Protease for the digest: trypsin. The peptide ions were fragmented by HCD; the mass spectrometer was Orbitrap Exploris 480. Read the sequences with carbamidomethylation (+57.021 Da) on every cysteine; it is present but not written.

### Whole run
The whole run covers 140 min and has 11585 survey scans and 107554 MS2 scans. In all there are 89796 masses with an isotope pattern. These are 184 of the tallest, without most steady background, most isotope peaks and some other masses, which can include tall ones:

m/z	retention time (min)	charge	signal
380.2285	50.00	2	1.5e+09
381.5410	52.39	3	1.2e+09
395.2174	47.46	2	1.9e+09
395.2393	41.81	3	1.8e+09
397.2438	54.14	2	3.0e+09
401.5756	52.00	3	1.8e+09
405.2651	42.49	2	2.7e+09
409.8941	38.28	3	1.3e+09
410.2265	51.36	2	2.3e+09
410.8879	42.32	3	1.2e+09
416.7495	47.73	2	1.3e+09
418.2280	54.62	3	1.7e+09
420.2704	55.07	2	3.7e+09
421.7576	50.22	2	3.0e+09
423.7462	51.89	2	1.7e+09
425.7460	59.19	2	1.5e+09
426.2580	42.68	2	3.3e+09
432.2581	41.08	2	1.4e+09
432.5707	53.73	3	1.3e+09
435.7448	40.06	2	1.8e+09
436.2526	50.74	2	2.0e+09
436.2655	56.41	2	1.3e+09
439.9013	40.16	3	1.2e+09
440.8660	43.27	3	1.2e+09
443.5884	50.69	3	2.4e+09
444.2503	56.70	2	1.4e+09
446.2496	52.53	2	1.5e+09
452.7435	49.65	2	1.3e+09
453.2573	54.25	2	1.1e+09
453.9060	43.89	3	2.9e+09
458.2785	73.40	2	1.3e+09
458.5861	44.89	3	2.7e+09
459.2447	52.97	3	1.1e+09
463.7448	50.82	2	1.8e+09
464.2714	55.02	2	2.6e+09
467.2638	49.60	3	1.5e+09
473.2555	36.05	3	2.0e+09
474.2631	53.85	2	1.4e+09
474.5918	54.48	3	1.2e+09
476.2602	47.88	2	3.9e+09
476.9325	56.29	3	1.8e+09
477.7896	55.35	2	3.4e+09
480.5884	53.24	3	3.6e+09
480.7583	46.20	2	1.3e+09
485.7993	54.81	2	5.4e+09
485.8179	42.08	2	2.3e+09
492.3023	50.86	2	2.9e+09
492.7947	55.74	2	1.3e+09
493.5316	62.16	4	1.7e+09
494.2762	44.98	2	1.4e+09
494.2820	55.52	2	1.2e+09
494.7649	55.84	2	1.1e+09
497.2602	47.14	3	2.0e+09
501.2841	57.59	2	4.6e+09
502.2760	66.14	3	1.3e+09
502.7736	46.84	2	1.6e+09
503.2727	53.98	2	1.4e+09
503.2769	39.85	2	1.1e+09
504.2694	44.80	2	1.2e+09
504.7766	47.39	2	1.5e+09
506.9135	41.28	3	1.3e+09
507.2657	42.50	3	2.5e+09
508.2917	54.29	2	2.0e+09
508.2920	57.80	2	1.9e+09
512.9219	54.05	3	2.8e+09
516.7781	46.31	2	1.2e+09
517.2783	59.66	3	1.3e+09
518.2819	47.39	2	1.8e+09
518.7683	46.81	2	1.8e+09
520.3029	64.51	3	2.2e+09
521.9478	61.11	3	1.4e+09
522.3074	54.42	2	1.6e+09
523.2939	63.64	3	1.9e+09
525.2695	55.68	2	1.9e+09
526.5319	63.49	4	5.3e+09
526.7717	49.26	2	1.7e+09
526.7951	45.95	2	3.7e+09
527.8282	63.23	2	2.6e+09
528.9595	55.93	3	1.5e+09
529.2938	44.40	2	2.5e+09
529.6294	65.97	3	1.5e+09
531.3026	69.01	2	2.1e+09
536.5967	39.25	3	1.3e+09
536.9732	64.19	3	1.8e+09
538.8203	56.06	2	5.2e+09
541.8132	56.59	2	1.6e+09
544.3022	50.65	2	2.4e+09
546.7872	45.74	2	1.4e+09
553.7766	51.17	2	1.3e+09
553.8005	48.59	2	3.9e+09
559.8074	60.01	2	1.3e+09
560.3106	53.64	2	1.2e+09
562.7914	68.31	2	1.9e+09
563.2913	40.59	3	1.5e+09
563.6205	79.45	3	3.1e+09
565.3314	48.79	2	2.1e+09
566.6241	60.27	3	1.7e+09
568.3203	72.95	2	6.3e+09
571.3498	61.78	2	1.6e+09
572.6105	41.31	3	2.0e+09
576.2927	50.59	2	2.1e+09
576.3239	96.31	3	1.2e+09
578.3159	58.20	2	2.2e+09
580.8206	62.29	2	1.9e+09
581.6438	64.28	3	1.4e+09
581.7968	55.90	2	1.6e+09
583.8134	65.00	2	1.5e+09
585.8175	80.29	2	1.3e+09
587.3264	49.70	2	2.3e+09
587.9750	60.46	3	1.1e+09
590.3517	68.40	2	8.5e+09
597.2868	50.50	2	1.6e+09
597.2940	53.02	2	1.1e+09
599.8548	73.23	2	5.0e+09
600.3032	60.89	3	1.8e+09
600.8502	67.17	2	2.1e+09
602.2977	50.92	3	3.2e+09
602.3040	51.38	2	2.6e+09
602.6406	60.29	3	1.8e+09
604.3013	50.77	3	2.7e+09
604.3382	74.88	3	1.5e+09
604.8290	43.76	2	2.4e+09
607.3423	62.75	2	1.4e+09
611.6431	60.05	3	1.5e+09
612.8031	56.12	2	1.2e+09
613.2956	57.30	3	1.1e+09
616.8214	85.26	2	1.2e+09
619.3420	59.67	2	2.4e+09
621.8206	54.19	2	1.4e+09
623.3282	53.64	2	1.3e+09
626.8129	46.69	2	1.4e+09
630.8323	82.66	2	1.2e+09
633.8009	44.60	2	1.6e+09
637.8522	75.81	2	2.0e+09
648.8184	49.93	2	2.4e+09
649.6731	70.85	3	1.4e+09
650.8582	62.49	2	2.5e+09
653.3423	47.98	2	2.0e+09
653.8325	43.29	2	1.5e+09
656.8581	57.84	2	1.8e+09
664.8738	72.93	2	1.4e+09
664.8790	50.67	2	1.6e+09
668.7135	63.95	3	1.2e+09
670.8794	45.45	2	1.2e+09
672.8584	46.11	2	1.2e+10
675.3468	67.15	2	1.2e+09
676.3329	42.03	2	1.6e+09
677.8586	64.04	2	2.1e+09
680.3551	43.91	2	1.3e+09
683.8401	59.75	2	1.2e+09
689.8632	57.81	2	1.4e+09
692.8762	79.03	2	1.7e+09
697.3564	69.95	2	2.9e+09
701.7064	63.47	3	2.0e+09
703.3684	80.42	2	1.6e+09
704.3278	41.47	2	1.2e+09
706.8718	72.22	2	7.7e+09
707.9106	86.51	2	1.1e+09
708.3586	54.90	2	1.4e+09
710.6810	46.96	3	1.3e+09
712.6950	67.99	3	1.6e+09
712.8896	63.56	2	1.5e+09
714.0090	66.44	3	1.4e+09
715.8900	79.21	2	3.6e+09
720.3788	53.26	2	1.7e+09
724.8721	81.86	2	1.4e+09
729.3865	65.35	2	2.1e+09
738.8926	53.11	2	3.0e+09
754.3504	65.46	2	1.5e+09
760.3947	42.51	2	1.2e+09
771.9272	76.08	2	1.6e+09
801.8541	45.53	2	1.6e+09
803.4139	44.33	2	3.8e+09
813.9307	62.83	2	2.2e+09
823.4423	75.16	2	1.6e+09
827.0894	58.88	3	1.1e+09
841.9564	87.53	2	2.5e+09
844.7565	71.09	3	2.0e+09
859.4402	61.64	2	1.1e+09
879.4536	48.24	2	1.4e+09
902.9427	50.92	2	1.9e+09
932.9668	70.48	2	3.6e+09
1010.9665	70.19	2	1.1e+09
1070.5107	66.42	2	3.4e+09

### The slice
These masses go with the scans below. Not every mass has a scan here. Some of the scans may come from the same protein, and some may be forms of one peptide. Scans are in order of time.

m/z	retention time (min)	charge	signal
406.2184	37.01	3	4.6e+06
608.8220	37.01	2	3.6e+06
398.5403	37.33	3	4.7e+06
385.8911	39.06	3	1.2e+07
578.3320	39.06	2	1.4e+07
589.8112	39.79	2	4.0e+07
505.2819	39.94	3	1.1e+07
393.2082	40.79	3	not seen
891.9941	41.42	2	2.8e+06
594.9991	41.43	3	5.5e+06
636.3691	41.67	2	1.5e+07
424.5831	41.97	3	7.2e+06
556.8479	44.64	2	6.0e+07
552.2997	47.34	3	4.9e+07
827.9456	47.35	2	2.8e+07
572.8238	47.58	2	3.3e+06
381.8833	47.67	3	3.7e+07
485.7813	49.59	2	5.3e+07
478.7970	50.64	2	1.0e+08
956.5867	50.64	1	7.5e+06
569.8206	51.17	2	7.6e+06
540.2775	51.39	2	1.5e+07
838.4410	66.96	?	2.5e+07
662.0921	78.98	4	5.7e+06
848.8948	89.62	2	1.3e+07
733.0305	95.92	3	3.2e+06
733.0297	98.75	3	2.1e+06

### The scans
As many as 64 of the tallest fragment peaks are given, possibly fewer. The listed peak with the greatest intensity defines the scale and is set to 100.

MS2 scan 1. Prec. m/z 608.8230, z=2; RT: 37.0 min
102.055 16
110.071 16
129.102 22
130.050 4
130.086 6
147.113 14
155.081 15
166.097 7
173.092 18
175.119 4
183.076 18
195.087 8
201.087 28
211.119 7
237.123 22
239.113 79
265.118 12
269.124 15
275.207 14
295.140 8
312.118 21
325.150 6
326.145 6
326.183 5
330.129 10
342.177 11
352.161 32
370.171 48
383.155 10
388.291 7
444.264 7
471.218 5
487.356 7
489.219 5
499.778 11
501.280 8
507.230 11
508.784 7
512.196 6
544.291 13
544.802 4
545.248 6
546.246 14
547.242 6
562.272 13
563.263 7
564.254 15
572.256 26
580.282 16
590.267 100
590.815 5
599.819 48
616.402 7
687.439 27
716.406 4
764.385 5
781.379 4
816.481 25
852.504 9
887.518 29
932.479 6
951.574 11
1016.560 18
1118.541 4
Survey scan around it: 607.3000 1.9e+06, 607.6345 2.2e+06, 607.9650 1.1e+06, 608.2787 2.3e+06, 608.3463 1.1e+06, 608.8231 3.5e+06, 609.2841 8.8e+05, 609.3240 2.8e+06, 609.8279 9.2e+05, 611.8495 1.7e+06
Plausible peptides:
#1 EAEAEAEVIKK (confidence 0.99)
What each peak is: 102.055 [a1+], 129.102 [y1-H2O+], 130.086 [y1-NH3+], 147.113 [y1+], 173.092 [a2+], 183.076 [b2-H2O+], 201.087 [b2+], 275.207 [y2+], 312.118 [b3-H2O+], 330.129 [b3+], 383.155 [b4-H2O+], 388.291 [y3+], 444.264 [y8++], 487.356 [y4+], 499.778 [y9-H2O++], 508.784 [y9++], 512.196 [b5-H2O+], 599.819 [precursor-H2O++], 616.402 [y5+], 687.439 [y6+], 816.481 [y7+], 887.518 [y8+], 1016.560 [y9+]

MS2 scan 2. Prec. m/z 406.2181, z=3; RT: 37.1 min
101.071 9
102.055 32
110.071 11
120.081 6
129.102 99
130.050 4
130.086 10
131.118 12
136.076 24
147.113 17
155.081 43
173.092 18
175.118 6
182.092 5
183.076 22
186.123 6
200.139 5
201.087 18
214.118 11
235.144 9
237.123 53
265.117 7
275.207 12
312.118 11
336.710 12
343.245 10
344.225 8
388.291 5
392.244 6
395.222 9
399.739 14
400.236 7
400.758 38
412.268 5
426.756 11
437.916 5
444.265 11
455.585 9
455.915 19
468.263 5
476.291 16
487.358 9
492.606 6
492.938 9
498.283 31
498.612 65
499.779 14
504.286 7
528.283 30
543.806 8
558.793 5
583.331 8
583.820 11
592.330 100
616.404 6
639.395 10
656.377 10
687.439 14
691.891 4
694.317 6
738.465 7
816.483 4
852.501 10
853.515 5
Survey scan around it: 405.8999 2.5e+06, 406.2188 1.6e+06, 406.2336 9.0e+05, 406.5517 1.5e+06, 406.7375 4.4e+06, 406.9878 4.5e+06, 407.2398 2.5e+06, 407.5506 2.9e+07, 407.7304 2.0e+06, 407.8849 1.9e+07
The same neutral mass as scan 1, in a different charge state and at about the same time. The peaks in common include scan 1's y1+, y2+, y3+, y4+, y5+, y6+, y7+ and y8++.
Plausible peptides:
#1 EAEAEAEVIKK (confidence 0.99)
What each peak is: 102.055 [a1+], 129.102 [y1-H2O+], 130.086 [y1-NH3+], 147.113 [y1+], 173.092 [a2+], 183.076 [b2-H2O+], 201.087 [b2+], 275.207 [y2+], 312.118 [b3-H2O+], 344.225 [y6++], 388.291 [y3+], 399.739 [y7-H2O++], 400.236 [y7-NH3++], 444.265 [y8++], 487.358 [y4+], 499.779 [y9-H2O++], 616.404 [y5+], 687.439 [y6+], 816.483 [y7+]
Another precursor seems to contribute: TYVNVNIHKK/3 at m/z 405.90, with 265.117 [b2+], 412.268 [y3+], 639.395 [y5+], 738.465 [y6+], 852.501 [y7+]

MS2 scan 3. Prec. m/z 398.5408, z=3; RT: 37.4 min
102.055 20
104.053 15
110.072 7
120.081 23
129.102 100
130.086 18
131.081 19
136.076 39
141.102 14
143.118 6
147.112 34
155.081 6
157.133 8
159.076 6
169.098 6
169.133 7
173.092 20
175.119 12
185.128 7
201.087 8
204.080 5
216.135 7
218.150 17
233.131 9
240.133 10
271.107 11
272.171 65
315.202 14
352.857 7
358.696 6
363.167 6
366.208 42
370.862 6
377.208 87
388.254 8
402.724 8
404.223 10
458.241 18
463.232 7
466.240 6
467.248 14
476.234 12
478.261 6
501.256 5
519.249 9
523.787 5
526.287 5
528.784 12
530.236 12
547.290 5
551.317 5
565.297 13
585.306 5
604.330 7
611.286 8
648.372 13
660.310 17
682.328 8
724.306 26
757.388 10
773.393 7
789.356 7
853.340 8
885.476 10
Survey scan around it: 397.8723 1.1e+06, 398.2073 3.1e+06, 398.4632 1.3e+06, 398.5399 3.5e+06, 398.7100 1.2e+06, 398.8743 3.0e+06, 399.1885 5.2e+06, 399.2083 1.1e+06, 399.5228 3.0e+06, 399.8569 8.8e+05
Plausible peptides:
#1 M[Oxidation]IESLKEEAK (confidence 0.99)
What each peak is: 102.055 [E immonium], 104.053 [M immonium], 129.102 [y1-H2O+], 130.086 [y1-NH3+], 147.112 [y1+], 218.150 [y2+], 233.131 [a2+], 377.208 [precursor-CH4SO+++], 402.724 [y7++], 458.241 [y8-H2O++], 467.248 [y8++], 476.234 [y4+], 523.787 [y9++], 526.287 [b5-CH4SO+], 604.330 [y5+]

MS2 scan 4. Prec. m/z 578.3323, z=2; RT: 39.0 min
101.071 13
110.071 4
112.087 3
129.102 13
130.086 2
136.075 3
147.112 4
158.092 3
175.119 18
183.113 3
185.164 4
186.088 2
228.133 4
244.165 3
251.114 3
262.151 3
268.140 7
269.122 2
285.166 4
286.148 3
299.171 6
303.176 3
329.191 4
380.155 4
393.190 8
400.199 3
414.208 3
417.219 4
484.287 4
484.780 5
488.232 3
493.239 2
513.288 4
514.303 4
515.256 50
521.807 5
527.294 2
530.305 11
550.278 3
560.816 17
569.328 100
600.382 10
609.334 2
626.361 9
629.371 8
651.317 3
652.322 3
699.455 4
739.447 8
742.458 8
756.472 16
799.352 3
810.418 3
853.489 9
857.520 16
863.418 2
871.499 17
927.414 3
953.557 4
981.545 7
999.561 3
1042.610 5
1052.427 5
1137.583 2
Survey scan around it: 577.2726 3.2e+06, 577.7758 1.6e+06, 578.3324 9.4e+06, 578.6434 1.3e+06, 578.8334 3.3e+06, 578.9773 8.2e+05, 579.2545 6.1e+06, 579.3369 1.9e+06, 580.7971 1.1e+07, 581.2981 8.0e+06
Plausible peptides:
#1 QRELVLNQR (confidence 0.99)
What each peak is: 101.071 [a1+], 112.087 [R-NH3 immonium], 158.092 [y1-NH3+], 175.119 [y1+], 228.133 [internal LN], 268.140 [b2-NH3+], 285.166 [b2+], 286.148 [y2-NH3+], 303.176 [y2+], 414.208 [b3+], 417.219 [y3+], 514.303 [y8++], 527.294 [b4+], 530.305 [y4+], 569.328 [precursor-H2O++], 609.334 [b5-NH3+], 626.361 [b5+], 629.371 [y5+], 739.447 [b6+], 742.458 [y6+], 853.489 [b7+], 871.499 [y7+], 953.557 [a8+], 981.545 [b8+]

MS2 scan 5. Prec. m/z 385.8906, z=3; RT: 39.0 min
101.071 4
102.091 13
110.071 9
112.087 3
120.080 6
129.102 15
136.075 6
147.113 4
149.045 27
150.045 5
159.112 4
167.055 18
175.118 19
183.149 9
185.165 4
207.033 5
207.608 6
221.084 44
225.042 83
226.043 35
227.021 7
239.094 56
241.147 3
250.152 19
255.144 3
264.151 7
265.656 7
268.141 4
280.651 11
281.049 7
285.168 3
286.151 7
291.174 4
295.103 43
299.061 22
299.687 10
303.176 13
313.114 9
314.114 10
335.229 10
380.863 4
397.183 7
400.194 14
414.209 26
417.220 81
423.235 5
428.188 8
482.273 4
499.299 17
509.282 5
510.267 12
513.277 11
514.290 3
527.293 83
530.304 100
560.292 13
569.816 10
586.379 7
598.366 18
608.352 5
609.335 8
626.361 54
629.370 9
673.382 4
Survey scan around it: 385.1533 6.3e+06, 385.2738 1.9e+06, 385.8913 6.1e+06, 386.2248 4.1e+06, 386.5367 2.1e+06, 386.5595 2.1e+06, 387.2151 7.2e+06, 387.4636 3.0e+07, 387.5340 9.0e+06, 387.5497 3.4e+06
Same neutral mass as scan 4, in a different charge state and at about the same time. The peaks in common include scan 4's b3+, b4+, b5+, y1+, y2+, y3+, y4+ and y5+.
Plausible peptides:
#1 QRELVLNQR (confidence 0.99)
What each peak is: 101.071 [a1+], 112.087 [R-NH3 immonium], 175.118 [y1+], 207.608 [b3++], 255.144 [b4-H2O++], 264.151 [b4++], 265.656 [y4++], 268.141 [b2-NH3+], 285.168 [b2+], 286.151 [y2-NH3+], 303.176 [y2+], 397.183 [b3-NH3+], 400.194 [y3-NH3+], 414.209 [b3+], 417.220 [y3+], 482.273 [b8-H2O++], 499.299 [a4+], 509.282 [b4-H2O+], 510.267 [b4-NH3+], 513.277 [y4-NH3+], 527.293 [b4+], 530.304 [y4+], 598.366 [a5+], 608.352 [b5-H2O+], 609.335 [b5-NH3+], 626.361 [b5+], 629.370 [y5+]

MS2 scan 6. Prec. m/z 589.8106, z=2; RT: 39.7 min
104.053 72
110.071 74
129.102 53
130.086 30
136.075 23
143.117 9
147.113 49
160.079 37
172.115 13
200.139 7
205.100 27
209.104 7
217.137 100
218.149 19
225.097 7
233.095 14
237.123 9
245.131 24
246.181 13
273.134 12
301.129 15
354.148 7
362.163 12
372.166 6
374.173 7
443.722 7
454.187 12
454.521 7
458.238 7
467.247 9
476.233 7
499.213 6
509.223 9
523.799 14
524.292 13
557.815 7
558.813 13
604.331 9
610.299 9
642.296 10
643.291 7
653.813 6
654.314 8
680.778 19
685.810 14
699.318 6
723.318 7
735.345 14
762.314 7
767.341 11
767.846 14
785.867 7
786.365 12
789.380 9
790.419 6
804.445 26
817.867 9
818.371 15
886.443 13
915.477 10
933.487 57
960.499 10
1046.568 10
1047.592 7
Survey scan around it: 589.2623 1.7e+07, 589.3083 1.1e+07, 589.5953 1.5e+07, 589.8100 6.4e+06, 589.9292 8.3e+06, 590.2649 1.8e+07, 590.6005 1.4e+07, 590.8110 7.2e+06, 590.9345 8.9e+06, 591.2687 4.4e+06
Plausible peptides:
#1 MIESLKEEAK selected as M+1 (confidence 0.99)
What each peak is: 104.053 [M immonium], 129.102 [y1-H2O+], 130.086 [y1-NH3+], 147.113 [y1+], 200.139 [y2-H2O+], 217.137 [a2+], 218.149 [y2+], 245.131 [b2+], 374.173 [b3+], 458.238 [y8-H2O++], 467.247 [y8++], 476.233 [y4+], 604.331 [y5+], 804.445 [y7+], 915.477 [y8-H2O+], 933.487 [y8+], 1046.568 [y9+]

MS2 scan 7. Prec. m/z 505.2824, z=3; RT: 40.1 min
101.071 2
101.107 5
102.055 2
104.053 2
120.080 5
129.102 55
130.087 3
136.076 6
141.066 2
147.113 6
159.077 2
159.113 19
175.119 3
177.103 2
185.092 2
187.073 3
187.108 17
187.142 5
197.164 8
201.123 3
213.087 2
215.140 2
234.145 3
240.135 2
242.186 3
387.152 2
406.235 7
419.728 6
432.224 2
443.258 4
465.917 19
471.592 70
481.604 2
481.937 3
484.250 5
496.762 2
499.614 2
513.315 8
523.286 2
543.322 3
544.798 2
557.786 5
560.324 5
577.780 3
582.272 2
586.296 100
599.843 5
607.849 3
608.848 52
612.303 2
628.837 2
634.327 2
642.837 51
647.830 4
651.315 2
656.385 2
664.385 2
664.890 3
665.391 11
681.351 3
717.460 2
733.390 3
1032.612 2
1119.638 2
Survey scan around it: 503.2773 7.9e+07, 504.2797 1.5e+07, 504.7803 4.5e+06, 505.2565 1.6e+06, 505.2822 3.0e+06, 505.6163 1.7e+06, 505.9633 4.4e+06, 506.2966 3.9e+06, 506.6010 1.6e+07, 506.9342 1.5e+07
Plausible peptides:
#1 ADLEKEVALRNQK (confidence 0.45)
#2 ADLEKEVAIRNQK (confidence 0.45)
What each peak is, assuming the first: 101.071 [Q immonium], 101.107 [K immonium], 102.055 [E immonium], 129.102 [y1-H2O+], 130.087 [y1-NH3+], 147.113 [y1+], 159.077 [a2+], 187.073 [b2+], 406.235 [y7-NH3++], 443.258 [y11+++], 481.604 [y12+++], 481.937 [y12+++ 13C], 499.614 [precursor-NH3+++], 543.322 [y9++], 607.849 [y10++], 664.385 [y11++]

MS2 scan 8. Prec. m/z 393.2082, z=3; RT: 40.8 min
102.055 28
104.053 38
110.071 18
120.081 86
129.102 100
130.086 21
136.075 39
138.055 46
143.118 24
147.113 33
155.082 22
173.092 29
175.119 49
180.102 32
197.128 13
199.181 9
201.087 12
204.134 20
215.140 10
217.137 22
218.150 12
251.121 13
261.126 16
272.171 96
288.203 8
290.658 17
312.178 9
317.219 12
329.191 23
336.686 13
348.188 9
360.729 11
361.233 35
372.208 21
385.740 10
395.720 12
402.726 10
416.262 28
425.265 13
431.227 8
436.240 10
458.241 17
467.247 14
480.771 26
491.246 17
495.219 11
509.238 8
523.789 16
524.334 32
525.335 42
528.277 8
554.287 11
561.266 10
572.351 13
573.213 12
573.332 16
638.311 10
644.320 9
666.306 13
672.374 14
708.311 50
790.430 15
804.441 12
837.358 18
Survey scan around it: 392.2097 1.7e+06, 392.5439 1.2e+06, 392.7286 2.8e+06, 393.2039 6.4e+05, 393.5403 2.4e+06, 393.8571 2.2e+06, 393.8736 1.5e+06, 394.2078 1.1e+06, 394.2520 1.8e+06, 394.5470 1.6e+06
Relative to scan 3, the neutral mass is about 16.00 Da lighter. Shared peaks include that scan's y1+, y2+, y7++, y8++ and y9++.
Plausible peptides:
#1 MIESLKEEAK (confidence 0.90)
What each peak is: 102.055 [E immonium], 104.053 [M immonium], 129.102 [y1-H2O+], 130.086 [y1-NH3+], 147.113 [y1+], 217.137 [a2+], 218.150 [y2+], 402.726 [y7++], 458.241 [y8-H2O++], 467.247 [y8++], 523.789 [y9++], 804.441 [y7+]

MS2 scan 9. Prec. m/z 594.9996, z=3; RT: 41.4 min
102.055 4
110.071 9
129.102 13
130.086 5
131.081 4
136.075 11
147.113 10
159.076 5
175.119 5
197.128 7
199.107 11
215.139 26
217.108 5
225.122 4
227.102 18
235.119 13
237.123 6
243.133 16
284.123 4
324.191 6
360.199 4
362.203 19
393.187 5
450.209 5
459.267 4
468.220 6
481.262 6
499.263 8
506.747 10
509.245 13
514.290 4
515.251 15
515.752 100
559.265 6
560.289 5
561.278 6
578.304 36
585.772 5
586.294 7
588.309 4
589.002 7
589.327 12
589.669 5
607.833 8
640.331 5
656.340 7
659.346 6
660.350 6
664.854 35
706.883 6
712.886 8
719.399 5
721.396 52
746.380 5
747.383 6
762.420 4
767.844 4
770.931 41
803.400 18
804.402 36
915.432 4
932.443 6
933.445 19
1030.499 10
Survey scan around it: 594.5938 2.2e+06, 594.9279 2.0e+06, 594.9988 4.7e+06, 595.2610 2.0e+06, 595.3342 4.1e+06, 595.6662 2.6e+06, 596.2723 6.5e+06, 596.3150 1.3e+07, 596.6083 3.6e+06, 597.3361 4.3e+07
Plausible peptides:
#1 ELVLNQRQEEIQRK (confidence 0.90)
What each peak is: 102.055 [a1+], 129.102 [y1-H2O+], 130.086 [y1-NH3+], 147.113 [y1+], 215.139 [a2+], 225.122 [b2-H2O+], 243.133 [b2+], 324.191 [b3-H2O+], 514.290 [y12+++], 589.327 [precursor-NH3+++], 607.833 [y9++], 656.340 [y10-NH3++], 664.854 [y10++], 712.886 [y11-NH3++], 721.396 [y11++], 762.420 [y12-NH3++], 770.931 [y12++]

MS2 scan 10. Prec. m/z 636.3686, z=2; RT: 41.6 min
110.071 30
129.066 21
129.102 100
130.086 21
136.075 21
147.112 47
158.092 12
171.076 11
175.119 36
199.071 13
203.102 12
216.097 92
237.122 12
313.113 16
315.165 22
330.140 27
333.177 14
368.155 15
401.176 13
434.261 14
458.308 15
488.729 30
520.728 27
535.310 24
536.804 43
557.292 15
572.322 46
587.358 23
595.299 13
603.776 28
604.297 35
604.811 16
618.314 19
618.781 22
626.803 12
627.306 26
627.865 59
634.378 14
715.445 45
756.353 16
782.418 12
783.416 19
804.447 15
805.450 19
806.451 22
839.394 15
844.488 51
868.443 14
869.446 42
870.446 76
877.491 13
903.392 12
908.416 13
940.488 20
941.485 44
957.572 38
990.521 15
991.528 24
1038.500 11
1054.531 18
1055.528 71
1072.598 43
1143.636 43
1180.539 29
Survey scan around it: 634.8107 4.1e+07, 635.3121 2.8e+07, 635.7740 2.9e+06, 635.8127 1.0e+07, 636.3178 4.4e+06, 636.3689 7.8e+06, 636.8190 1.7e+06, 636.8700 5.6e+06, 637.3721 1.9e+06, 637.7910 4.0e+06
Plausible peptides:
#1 KADLEKEVALR (confidence 0.50)
#2 KADLEKEVAIR (confidence 0.50)
What each peak is, assuming the first: 158.092 [y1-NH3+], 175.119 [y1+], 315.165 [b3+], 458.308 [y4+], 536.804 [y9++], 557.292 [b5+], 572.322 [y10++], 715.445 [y6+], 844.488 [y7+], 957.572 [y8+], 1072.598 [y9+], 1143.636 [y10+]
Another precursor seems to contribute: TNNASM[Oxidation]VTSSLK/2 at m/z 634.81, with 147.112 [y1+], 216.097 [b2+], 330.140 [b3+], 401.176 [b4+], 434.261 [y4+], 535.310 [y5+], 634.378 [y6+], 868.443 [y8+]

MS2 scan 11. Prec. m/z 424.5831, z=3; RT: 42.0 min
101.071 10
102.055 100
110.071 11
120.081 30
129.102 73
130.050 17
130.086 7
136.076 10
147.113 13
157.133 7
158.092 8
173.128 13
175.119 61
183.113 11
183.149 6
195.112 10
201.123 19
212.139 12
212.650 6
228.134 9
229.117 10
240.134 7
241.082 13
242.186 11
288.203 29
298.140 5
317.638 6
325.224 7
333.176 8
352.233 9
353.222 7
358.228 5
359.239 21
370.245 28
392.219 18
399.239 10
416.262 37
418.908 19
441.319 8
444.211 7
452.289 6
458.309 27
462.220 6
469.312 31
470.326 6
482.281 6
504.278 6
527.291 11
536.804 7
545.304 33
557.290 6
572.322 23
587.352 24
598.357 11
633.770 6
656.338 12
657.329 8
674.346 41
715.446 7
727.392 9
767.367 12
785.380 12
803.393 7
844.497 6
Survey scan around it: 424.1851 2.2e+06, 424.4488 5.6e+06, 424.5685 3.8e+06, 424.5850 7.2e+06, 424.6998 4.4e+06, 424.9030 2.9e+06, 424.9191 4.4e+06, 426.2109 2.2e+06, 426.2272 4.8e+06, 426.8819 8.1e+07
Plausible peptides:
#1 KADLEKEVALR (confidence 0.50)
#2 KADLEKEVAIR (confidence 0.50)
What each peak is, assuming the first: 102.055 [E immonium], 158.092 [y1-NH3+], 175.119 [y1+], 183.113 [b2-NH3+], 288.203 [y2+], 298.140 [b3-NH3+], 358.228 [y6++], 359.239 [y3+], 418.908 [precursor-NH3+++], 458.309 [y4+], 536.804 [y9++], 557.290 [b5+], 572.322 [y10++], 587.352 [y5+], 715.446 [y6+], 844.497 [y7+]
Another precursor seems to contribute: KIQVEEEQLR/3 at m/z 424.57, with 242.186 [b2+], 370.245 [b3+], 416.262 [y3+], 469.312 [b4+], 545.304 [y4+], 598.357 [b5+], 674.346 [y5+], 803.393 [y6+]

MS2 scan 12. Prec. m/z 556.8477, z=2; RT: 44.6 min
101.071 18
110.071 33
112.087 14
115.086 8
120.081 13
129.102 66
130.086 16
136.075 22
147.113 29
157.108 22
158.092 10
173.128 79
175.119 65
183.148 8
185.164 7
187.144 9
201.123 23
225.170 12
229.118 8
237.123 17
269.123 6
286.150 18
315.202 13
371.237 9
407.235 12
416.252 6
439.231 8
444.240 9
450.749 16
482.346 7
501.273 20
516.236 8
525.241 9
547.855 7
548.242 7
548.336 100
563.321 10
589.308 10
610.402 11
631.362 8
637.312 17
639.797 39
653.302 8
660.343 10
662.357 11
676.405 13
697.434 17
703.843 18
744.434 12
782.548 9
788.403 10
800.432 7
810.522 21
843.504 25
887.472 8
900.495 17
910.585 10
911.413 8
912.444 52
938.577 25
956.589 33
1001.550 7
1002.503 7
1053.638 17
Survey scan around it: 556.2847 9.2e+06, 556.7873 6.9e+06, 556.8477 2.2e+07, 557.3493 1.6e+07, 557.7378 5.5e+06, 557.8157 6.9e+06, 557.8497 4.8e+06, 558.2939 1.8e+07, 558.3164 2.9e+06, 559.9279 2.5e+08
Plausible peptides:
#1 RIVIQSIQR (confidence 0.99)
What each peak is: 101.071 [Q immonium], 112.087 [R-NH3 immonium], 157.108 [y1-H2O+], 158.092 [y1-NH3+], 175.119 [y1+], 286.150 [y2-NH3+], 482.346 [b4+], 548.336 [precursor-NH3++], 610.402 [b5+], 697.434 [b6+], 744.434 [y6+], 810.522 [b7+], 843.504 [y7+], 910.585 [a8+], 938.577 [b8+], 956.589 [y8+]
Another precursor seems to contribute: ITSHIFTPAK/2 at m/z 557.82, with 147.113 [y1+], 315.202 [y3+], 416.252 [y4+], 439.231 [b4+], 563.321 [y5+], 676.405 [y6+], 800.432 [b7+], 900.495 [y8+]

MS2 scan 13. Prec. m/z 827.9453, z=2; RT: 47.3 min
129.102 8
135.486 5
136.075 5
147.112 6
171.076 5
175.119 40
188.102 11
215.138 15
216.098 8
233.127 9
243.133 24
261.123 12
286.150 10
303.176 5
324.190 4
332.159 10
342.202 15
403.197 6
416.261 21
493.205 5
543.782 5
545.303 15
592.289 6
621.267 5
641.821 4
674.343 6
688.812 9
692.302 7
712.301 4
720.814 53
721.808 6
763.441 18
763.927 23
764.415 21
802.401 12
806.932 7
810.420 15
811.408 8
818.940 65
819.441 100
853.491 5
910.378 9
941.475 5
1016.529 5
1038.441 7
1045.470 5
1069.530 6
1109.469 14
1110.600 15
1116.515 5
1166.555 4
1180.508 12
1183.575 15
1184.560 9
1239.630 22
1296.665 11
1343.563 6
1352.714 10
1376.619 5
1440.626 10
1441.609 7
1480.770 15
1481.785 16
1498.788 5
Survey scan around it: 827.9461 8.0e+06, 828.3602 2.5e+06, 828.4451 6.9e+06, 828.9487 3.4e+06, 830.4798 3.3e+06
Plausible peptides:
#1 ELVLNQRQEEIQR (confidence 0.99)
What each peak is: 175.119 [y1+], 215.138 [a2+], 243.133 [b2+], 286.150 [y2-NH3+], 303.176 [y2+], 324.190 [b3-H2O+], 342.202 [b3+], 416.261 [y3+], 543.782 [y8++], 545.303 [y4+], 592.289 [y9-NH3++], 674.343 [y5+], 802.401 [y6+], 818.940 [precursor-H2O++], 819.441 [precursor-H2O++ 13C], 853.491 [b7+], 941.475 [y7-NH3+], 1069.530 [y8-NH3+], 1183.575 [y9-NH3+], 1239.630 [b10+], 1296.665 [y10-NH3+], 1352.714 [b11+], 1480.770 [b12+], 1481.785 [b12+ 13C]
Another precursor seems to contribute: NTPYAAQM[Oxidation]AAQDCAK/2 at m/z 828.36, with 147.112 [y1+], 216.098 [b2+], 493.205 [y4+], 621.267 [y5+], 692.302 [y6+], 910.378 [y8+], 1109.469 [y10+], 1180.508 [y11+], 1343.563 [y12+], 1440.626 [y13+]

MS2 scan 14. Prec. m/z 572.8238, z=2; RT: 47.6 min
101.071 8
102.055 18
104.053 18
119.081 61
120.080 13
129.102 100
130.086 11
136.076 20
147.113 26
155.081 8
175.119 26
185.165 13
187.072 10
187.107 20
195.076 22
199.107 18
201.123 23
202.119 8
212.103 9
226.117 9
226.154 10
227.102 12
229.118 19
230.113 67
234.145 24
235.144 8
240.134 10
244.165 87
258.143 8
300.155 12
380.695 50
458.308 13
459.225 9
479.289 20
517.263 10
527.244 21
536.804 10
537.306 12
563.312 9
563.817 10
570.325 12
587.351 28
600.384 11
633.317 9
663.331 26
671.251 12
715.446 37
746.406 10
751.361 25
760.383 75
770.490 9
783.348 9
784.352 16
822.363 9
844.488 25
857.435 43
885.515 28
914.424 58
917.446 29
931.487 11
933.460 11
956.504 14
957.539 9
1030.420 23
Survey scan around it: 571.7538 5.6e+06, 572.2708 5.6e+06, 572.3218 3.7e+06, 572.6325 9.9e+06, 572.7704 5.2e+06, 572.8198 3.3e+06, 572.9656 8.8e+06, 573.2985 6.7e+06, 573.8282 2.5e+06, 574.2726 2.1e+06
Plausible peptides:
#1 ADLEKEVAIR selected as M+1 (confidence 0.70)
#2 ADLEKEVALR selected as M+1 (confidence 0.30)
What each peak is, assuming the first: 102.055 [E immonium], 175.119 [y1+], 187.072 [b2+], 300.155 [b3+], 458.308 [y4+], 479.289 [y8++], 536.804 [y9++], 537.306 [y9++ 13C], 563.312 [precursor-H2O++], 563.817 [precursor-H2O++ 13C], 570.325 [y5-NH3+], 587.351 [y5+], 715.446 [y6+], 844.488 [y7+]

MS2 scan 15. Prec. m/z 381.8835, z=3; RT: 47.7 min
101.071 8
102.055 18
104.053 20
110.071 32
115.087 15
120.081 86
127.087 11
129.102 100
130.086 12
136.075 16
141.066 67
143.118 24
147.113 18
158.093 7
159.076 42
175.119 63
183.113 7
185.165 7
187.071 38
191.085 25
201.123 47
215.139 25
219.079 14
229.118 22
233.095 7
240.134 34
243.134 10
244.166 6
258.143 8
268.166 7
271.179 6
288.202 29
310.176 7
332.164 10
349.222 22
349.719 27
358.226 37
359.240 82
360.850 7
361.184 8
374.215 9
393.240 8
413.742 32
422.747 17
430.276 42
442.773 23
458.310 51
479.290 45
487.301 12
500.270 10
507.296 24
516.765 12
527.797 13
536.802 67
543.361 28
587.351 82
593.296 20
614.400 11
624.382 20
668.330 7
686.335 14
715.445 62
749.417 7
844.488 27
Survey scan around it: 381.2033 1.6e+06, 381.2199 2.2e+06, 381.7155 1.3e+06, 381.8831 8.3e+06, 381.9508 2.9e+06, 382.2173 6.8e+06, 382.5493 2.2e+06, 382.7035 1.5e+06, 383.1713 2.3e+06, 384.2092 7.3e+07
Plausible peptides:
#1 ADLEKEVALR (confidence 0.50)
#2 ADLEKEVAIR (confidence 0.50)
What each peak is, assuming the first: 102.055 [E immonium], 158.093 [y1-NH3+], 159.076 [a2+], 175.119 [y1+], 187.071 [b2+], 201.123 [internal DL-CO], 215.139 [internal LE-CO], 229.118 [internal DL], 240.134 [internal EK-H2O], 243.134 [internal LE], 258.143 [internal EK], 271.179 [y2-NH3+], 288.202 [y2+], 349.222 [y6-H2O++], 358.226 [y6++], 359.240 [y3+], 413.742 [y7-H2O++], 422.747 [y7++], 458.310 [y4+], 479.290 [y8++], 500.270 [internal LEKE], 527.797 [y9-H2O++], 536.802 [y9++], 587.351 [y5+], 668.330 [b6-H2O+], 686.335 [b6+], 715.445 [y6+], 844.488 [y7+]
Another precursor seems to contribute: M[Oxidation]AIAIAR/2 at m/z 381.22, with 219.079 [b2+], 332.164 [b3+], 430.276 [y4+], 543.361 [y5+], 614.400 [y6+]

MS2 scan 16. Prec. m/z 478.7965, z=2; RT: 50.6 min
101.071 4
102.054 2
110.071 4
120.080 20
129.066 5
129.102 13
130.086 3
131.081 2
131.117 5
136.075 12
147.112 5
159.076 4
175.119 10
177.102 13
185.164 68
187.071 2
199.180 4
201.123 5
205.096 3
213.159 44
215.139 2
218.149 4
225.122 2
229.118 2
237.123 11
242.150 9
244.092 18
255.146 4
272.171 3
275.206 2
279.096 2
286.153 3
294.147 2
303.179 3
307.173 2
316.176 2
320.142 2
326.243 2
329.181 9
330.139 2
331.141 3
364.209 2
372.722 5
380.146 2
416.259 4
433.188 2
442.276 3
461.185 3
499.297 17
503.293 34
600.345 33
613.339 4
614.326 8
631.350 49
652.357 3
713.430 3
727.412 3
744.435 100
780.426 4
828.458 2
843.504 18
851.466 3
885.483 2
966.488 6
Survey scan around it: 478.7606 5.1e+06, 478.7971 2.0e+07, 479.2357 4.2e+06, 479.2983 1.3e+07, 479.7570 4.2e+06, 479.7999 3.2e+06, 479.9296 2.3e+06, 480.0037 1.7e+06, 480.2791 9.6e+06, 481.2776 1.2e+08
Relative to scan 12, this peptide measures about 156.10 Da lighter. Recurring here: that scan's y1+, y6+ and y7+. Shifted by that mass: scan 12's b4+ to 326.243 (b3+ here).
Plausible peptides:
#1 IVIQSIQR (confidence 0.99)
What each peak is: 101.071 [Q immonium], 175.119 [y1+], 185.164 [a2+], 201.123 [internal SI], 213.159 [b2+], 242.150 [internal IQ], 286.153 [y2-NH3+], 303.179 [y2+], 307.173 [y5-H2O++], 316.176 [y5++], 326.243 [b3+], 329.181 [internal IQS], 364.209 [y6-NH3++], 372.722 [y6++], 416.259 [y3+], 503.293 [y4+], 613.339 [y5-H2O+], 614.326 [y5-NH3+], 631.350 [y5+], 727.412 [y6-NH3+], 744.435 [y6+], 843.504 [y7+]
Another precursor seems to contribute: AGDITGGLPR/2 at m/z 478.76, with 129.066 [b2+], 244.092 [b3+], 272.171 [y2+], 442.276 [y4+], 499.297 [y5+], 600.345 [y6+], 713.430 [y7+], 828.458 [y8+], 885.483 [y9+]

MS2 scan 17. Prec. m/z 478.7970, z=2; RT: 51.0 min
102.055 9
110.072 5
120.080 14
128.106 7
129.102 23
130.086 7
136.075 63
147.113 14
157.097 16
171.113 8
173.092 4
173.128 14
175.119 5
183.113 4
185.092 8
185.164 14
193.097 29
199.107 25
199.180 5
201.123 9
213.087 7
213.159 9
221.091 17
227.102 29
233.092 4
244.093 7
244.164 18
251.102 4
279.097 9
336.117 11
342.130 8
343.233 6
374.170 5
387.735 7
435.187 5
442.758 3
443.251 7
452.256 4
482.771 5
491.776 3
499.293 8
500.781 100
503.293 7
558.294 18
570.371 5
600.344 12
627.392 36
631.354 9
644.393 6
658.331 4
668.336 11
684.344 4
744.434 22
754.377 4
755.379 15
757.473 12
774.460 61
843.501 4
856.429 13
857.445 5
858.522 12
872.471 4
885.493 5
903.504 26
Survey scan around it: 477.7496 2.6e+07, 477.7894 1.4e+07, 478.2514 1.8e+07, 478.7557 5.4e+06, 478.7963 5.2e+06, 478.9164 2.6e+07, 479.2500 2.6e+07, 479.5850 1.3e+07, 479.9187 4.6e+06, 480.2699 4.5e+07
The same precursor as scan 16 and at about the same time. Recurring here: scan 16's b2+, y1+, y4+, y5+, y6+ and y7+.
Plausible peptides:
#1 IVIQSIQR (confidence 0.90)
What each peak is: 175.119 [y1+], 185.164 [a2+], 213.159 [b2+], 503.293 [y4+], 631.354 [y5+], 744.434 [y6+], 843.501 [y7+]
Another precursor seems to contribute: VGYDPEFGARPVK/3 at m/z 478.92, with 147.113 [y1+], 157.097 [b2+], 343.233 [y3+], 435.187 [b4+], 570.371 [y5+], 627.392 [y6+], 774.460 [y7+], 903.504 [y8+]

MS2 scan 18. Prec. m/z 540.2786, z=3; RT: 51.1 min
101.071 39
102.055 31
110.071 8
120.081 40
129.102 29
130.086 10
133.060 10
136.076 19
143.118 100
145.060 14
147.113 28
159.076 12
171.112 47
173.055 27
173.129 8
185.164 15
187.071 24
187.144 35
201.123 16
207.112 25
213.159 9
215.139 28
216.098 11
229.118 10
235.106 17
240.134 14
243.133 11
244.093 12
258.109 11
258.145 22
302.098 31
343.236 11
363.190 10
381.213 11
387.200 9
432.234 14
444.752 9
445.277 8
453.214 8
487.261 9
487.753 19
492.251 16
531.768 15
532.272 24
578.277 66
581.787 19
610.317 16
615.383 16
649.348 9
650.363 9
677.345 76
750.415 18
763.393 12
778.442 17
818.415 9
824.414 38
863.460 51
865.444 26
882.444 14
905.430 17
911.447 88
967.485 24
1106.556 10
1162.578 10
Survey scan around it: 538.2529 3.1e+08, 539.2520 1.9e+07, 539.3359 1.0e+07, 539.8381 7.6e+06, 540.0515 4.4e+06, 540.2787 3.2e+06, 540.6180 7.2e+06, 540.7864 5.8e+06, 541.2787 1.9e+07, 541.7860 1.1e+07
Plausible peptides:
#1 LETISGLSADEAKER (confidence 0.90)
What each peak is: 102.055 [E immonium], 215.139 [a2+], 243.133 [b2+], 453.214 [y8++], 581.787 [y11++], 818.415 [y7+], 905.430 [y8+], 1162.578 [y11+]
Another precursor seems to contribute: GLSFVSQSEK/2 at m/z 541.28, with 147.113 [y1+], 171.112 [b2+], 258.145 [b3+], 578.277 [y5+], 677.345 [y6+], 824.414 [y7+], 911.447 [y8+]

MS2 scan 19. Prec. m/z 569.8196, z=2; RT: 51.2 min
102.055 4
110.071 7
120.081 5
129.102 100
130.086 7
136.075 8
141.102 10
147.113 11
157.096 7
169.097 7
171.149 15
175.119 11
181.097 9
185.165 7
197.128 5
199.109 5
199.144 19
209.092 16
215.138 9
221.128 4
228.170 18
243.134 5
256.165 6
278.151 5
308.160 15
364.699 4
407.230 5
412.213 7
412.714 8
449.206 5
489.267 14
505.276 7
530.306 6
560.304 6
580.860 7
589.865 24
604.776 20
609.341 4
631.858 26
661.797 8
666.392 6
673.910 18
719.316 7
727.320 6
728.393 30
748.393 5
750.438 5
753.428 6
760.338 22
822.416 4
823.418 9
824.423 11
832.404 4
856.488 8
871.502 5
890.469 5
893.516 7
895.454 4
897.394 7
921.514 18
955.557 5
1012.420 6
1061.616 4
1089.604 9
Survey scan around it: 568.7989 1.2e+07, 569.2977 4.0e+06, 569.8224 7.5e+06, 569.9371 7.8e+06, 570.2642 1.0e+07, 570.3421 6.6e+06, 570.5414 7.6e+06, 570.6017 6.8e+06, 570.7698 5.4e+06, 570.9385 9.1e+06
Against scan 5, this peptide measures about 17.03 Da lighter. Recurring here: scan 5's y1+ and y4+. Moved by the same mass: scan 5's b5+ to 609.341.
Plausible peptides:
#1 [Gln->pyro-Glu]-QRELVLNQR (confidence 0.90)
What each peak is: 102.055 [E immonium], 175.119 [y1+], 530.306 [y4+], 609.341 [b5+], 871.502 [y7+]
Another precursor seems to contribute: GVVMNPVDHPMGGGEGR/3 at m/z 570.27, with 157.096 [b2+], 256.165 [b3+], 760.338 [y8+], 897.394 [y9+], 1012.420 [y10+]

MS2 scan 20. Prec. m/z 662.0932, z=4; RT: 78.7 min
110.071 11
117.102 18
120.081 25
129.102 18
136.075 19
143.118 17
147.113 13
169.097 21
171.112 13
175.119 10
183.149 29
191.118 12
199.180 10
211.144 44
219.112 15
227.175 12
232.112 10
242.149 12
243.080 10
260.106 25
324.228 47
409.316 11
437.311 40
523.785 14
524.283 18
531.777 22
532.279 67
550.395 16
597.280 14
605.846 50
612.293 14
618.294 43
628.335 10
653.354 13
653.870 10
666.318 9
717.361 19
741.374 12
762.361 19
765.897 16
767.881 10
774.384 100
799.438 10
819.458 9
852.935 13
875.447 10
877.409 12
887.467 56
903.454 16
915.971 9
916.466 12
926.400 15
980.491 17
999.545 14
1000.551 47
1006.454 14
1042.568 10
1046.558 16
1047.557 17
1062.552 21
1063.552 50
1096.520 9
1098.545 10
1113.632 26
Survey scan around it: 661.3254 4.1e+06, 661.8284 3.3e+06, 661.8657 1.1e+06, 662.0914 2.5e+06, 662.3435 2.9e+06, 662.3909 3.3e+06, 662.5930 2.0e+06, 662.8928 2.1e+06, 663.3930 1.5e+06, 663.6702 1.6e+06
Plausible peptides:
#1 VATETAIENSVTVFHIESDEIKGR (confidence 0.90)
#2 IQELDAAVTGLSTDKEVLTAENEAK (confidence 0.05)
What each peak is, assuming the first: 110.071 [H immonium], 120.081 [F immonium], 143.118 [a2+], 171.112 [b2+], 175.119 [y1+], 765.897 [y13++], 915.971 [y16++], 916.466 [y16++ 13C], 980.491 [y17++], 1063.552 [y19-H2O++]
Another precursor seems to contribute: IPILLGVGGNNTR/2 at m/z 662.39, with 211.144 [b2+], 324.228 [b3+], 437.311 [b4+], 550.395 [b5+], 618.294 [y6+], 717.361 [y7+], 774.384 [y8+], 887.467 [y9+], 1000.551 [y10+], 1113.632 [y11+]

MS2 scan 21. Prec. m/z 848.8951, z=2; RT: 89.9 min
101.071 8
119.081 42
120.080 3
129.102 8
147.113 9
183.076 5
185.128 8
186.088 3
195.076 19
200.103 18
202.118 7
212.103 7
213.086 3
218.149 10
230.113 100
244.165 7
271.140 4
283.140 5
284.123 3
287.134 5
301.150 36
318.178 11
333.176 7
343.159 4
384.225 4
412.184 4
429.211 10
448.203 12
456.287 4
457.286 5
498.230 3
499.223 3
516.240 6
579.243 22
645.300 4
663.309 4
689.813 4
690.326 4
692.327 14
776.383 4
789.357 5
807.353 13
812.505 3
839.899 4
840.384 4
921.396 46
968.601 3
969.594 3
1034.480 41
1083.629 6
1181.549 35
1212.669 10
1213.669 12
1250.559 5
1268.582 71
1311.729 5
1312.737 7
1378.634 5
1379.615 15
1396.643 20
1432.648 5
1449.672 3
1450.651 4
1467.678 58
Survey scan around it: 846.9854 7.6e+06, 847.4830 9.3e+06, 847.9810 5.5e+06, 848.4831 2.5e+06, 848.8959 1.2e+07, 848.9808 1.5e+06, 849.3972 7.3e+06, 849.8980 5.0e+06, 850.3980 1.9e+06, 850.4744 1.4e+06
Plausible peptides:
#1 TQAQSFINDIMDDAK (confidence 0.99)
What each peak is: 101.071 [Q immonium], 120.080 [F immonium], 129.102 [y1-H2O+], 147.113 [y1+], 200.103 [internal QA], 202.118 [a2+], 212.103 [b2-H2O+], 213.086 [b2-NH3+], 218.149 [y2+], 230.113 [b2+], 283.140 [b3-H2O+], 284.123 [b3-NH3+], 287.134 [internal AQS], 301.150 [b3+], 333.176 [y3+], 343.159 [internal IND], 412.184 [b4-NH3+], 429.211 [b4+], 448.203 [y4+], 498.230 [b5-H2O+], 516.240 [b5+], 579.243 [y5+], 645.300 [b6-H2O+], 663.309 [b6+], 689.813 [y12-H2O++], 692.327 [y6+], 807.353 [y7+], 840.384 [precursor-NH3++], 921.396 [y8+], 1034.480 [y9+], 1181.549 [y10+], 1250.559 [y11-H2O+], 1268.582 [y11+], 1378.634 [y12-H2O+], 1379.615 [y12-NH3+], 1396.643 [y12+], 1449.672 [y13-H2O+], 1450.651 [y13-NH3+], 1467.678 [y13+]

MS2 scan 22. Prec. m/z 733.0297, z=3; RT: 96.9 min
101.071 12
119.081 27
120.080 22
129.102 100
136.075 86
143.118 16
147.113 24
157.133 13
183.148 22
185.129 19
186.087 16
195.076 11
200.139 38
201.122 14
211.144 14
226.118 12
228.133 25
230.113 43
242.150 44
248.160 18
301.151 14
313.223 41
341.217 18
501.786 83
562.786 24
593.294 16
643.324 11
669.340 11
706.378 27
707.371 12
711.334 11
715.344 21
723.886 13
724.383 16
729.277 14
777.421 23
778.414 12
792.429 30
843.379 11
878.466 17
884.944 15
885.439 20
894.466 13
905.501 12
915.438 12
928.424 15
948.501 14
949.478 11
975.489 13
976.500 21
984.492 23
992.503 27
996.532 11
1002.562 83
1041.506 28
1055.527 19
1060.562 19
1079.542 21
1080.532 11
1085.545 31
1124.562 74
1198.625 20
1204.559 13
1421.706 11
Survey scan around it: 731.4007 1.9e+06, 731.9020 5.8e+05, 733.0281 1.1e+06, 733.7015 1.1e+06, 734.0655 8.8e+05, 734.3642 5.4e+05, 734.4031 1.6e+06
Compared with scan 21, this peptide measures about 500.29 Da heavier. Shared peaks include scan 21's b2+, b3+ and y1+. Moved by the same mass: that scan's y4+ to 948.501 (y9+ here), y5+ to 1079.542 (y10+ here), y8+ to 1421.706 (y13+ here).
Plausible peptides:
#1 TQAQSFINDIMDDAKLTASK (confidence 0.90)
What each peak is: 101.071 [Q immonium], 120.080 [F immonium], 129.102 [y1-H2O+], 147.113 [y1+], 230.113 [b2+], 301.151 [b3+], 884.944 [y16++], 885.439 [y16++ 13C], 948.501 [y9+], 975.489 [y18-H2O++], 984.492 [y18++], 1079.542 [y10+], 1421.706 [y13+]
Another precursor seems to contribute: AKPGAVCEDLYNTAIDMVTK/3 at m/z 732.69, with 200.139 [b2+], 248.160 [y2+], 593.294 [y5+], 706.378 [y6+], 777.421 [y7+], 878.466 [y8+], 928.424 [b9+], 992.503 [y9+], 1041.506 [b10+]

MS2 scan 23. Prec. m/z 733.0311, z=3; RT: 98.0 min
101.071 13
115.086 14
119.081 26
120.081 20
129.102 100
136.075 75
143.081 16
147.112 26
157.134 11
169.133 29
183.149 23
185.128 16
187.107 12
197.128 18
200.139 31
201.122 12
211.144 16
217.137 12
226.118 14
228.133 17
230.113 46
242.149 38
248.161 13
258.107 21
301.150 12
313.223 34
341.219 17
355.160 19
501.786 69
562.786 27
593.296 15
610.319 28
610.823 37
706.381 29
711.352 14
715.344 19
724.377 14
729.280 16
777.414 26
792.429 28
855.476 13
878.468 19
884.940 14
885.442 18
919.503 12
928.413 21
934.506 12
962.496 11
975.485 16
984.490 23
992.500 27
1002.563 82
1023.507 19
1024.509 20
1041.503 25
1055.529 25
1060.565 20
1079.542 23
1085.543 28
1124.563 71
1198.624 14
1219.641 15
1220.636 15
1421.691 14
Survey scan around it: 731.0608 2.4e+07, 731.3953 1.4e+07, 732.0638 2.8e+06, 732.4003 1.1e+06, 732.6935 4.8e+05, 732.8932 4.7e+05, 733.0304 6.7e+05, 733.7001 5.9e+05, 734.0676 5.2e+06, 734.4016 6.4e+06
Same precursor as scan 22. Shared peaks include that scan's b2+, b3+, y1+, y10+, y13+, y16++ and y18++.
Plausible peptides:
#1 TQAQSFINDIMDDAKLTASK (confidence 0.90)
What each peak is: 101.071 [Q immonium], 120.081 [F immonium], 129.102 [y1-H2O+], 147.112 [y1+], 230.113 [b2+], 301.150 [b3+], 711.352 [y13++], 884.940 [y16++], 885.442 [y16++ 13C], 975.485 [y18-H2O++], 984.490 [y18++], 1079.542 [y10+], 1421.691 [y13+]
Another precursor seems to contribute: AKPGAVCEDLYNTAIDMVTK/3 at m/z 732.69, with 200.139 [b2+], 248.161 [y2+], 593.296 [y5+], 706.381 [y6+], 777.414 [y7+], 878.468 [y8+], 928.413 [b9+], 992.500 [y9+], 1041.503 [b10+]

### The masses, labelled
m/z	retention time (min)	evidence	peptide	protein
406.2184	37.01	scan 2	EAEAEAEVIKK	rny
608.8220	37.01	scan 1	EAEAEAEVIKK	rny
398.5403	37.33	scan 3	M[Oxidation]IESLKEEAK	rny
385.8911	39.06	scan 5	QRELVLNQR	rny
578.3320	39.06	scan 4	QRELVLNQR	rny
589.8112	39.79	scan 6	MIESLKEEAK selected as M+1	rny
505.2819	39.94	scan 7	ADLEKEVALRNQK (I or L uncertain)	rny
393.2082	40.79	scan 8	MIESLKEEAK	rny
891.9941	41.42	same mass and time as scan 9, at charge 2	ELVLNQRQEEIQRK	rny
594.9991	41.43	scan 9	ELVLNQRQEEIQRK	rny
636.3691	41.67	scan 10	KADLEKEVALR (I or L uncertain)	rny
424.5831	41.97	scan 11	KADLEKEVALR (I or L uncertain)	rny
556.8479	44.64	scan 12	RIVIQSIQR	rny
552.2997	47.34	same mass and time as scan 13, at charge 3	ELVLNQRQEEIQR	rny
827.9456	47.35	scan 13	ELVLNQRQEEIQR	rny
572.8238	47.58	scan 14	ADLEKEVAIR selected as M+1 (I or L uncertain)	rny
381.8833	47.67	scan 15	ADLEKEVALR (I or L uncertain)	rny
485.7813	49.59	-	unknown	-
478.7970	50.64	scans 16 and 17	IVIQSIQR	rny
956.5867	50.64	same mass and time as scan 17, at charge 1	IVIQSIQR	rny
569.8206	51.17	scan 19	[Gln->pyro-Glu]-QRELVLNQR	rny
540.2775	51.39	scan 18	LETISGLSADEAKER	rny
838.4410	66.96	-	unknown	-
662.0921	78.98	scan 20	VATETAIENSVTVFHIESDEIKGR	rny
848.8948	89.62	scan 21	TQAQSFINDIMDDAK	rny
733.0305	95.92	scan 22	TQAQSFINDIMDDAKLTASK	rny
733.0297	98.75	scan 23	TQAQSFINDIMDDAKLTASK	rny

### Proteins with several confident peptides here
- Scans 1, 2, 3, 4, 5, 6, 7, 8, 9, 10, 11, 12, 13, 14, 15, 16, 17, 18, 19, 20, 21, 22 and 23: 15 peptides of Ribonuclease Y (rny, A0A139KXS6, Bacteroides intestinalis). These scans cover residues 64-74, 88-101, 111-126, 162-206 and 210-242 of its 538 residues.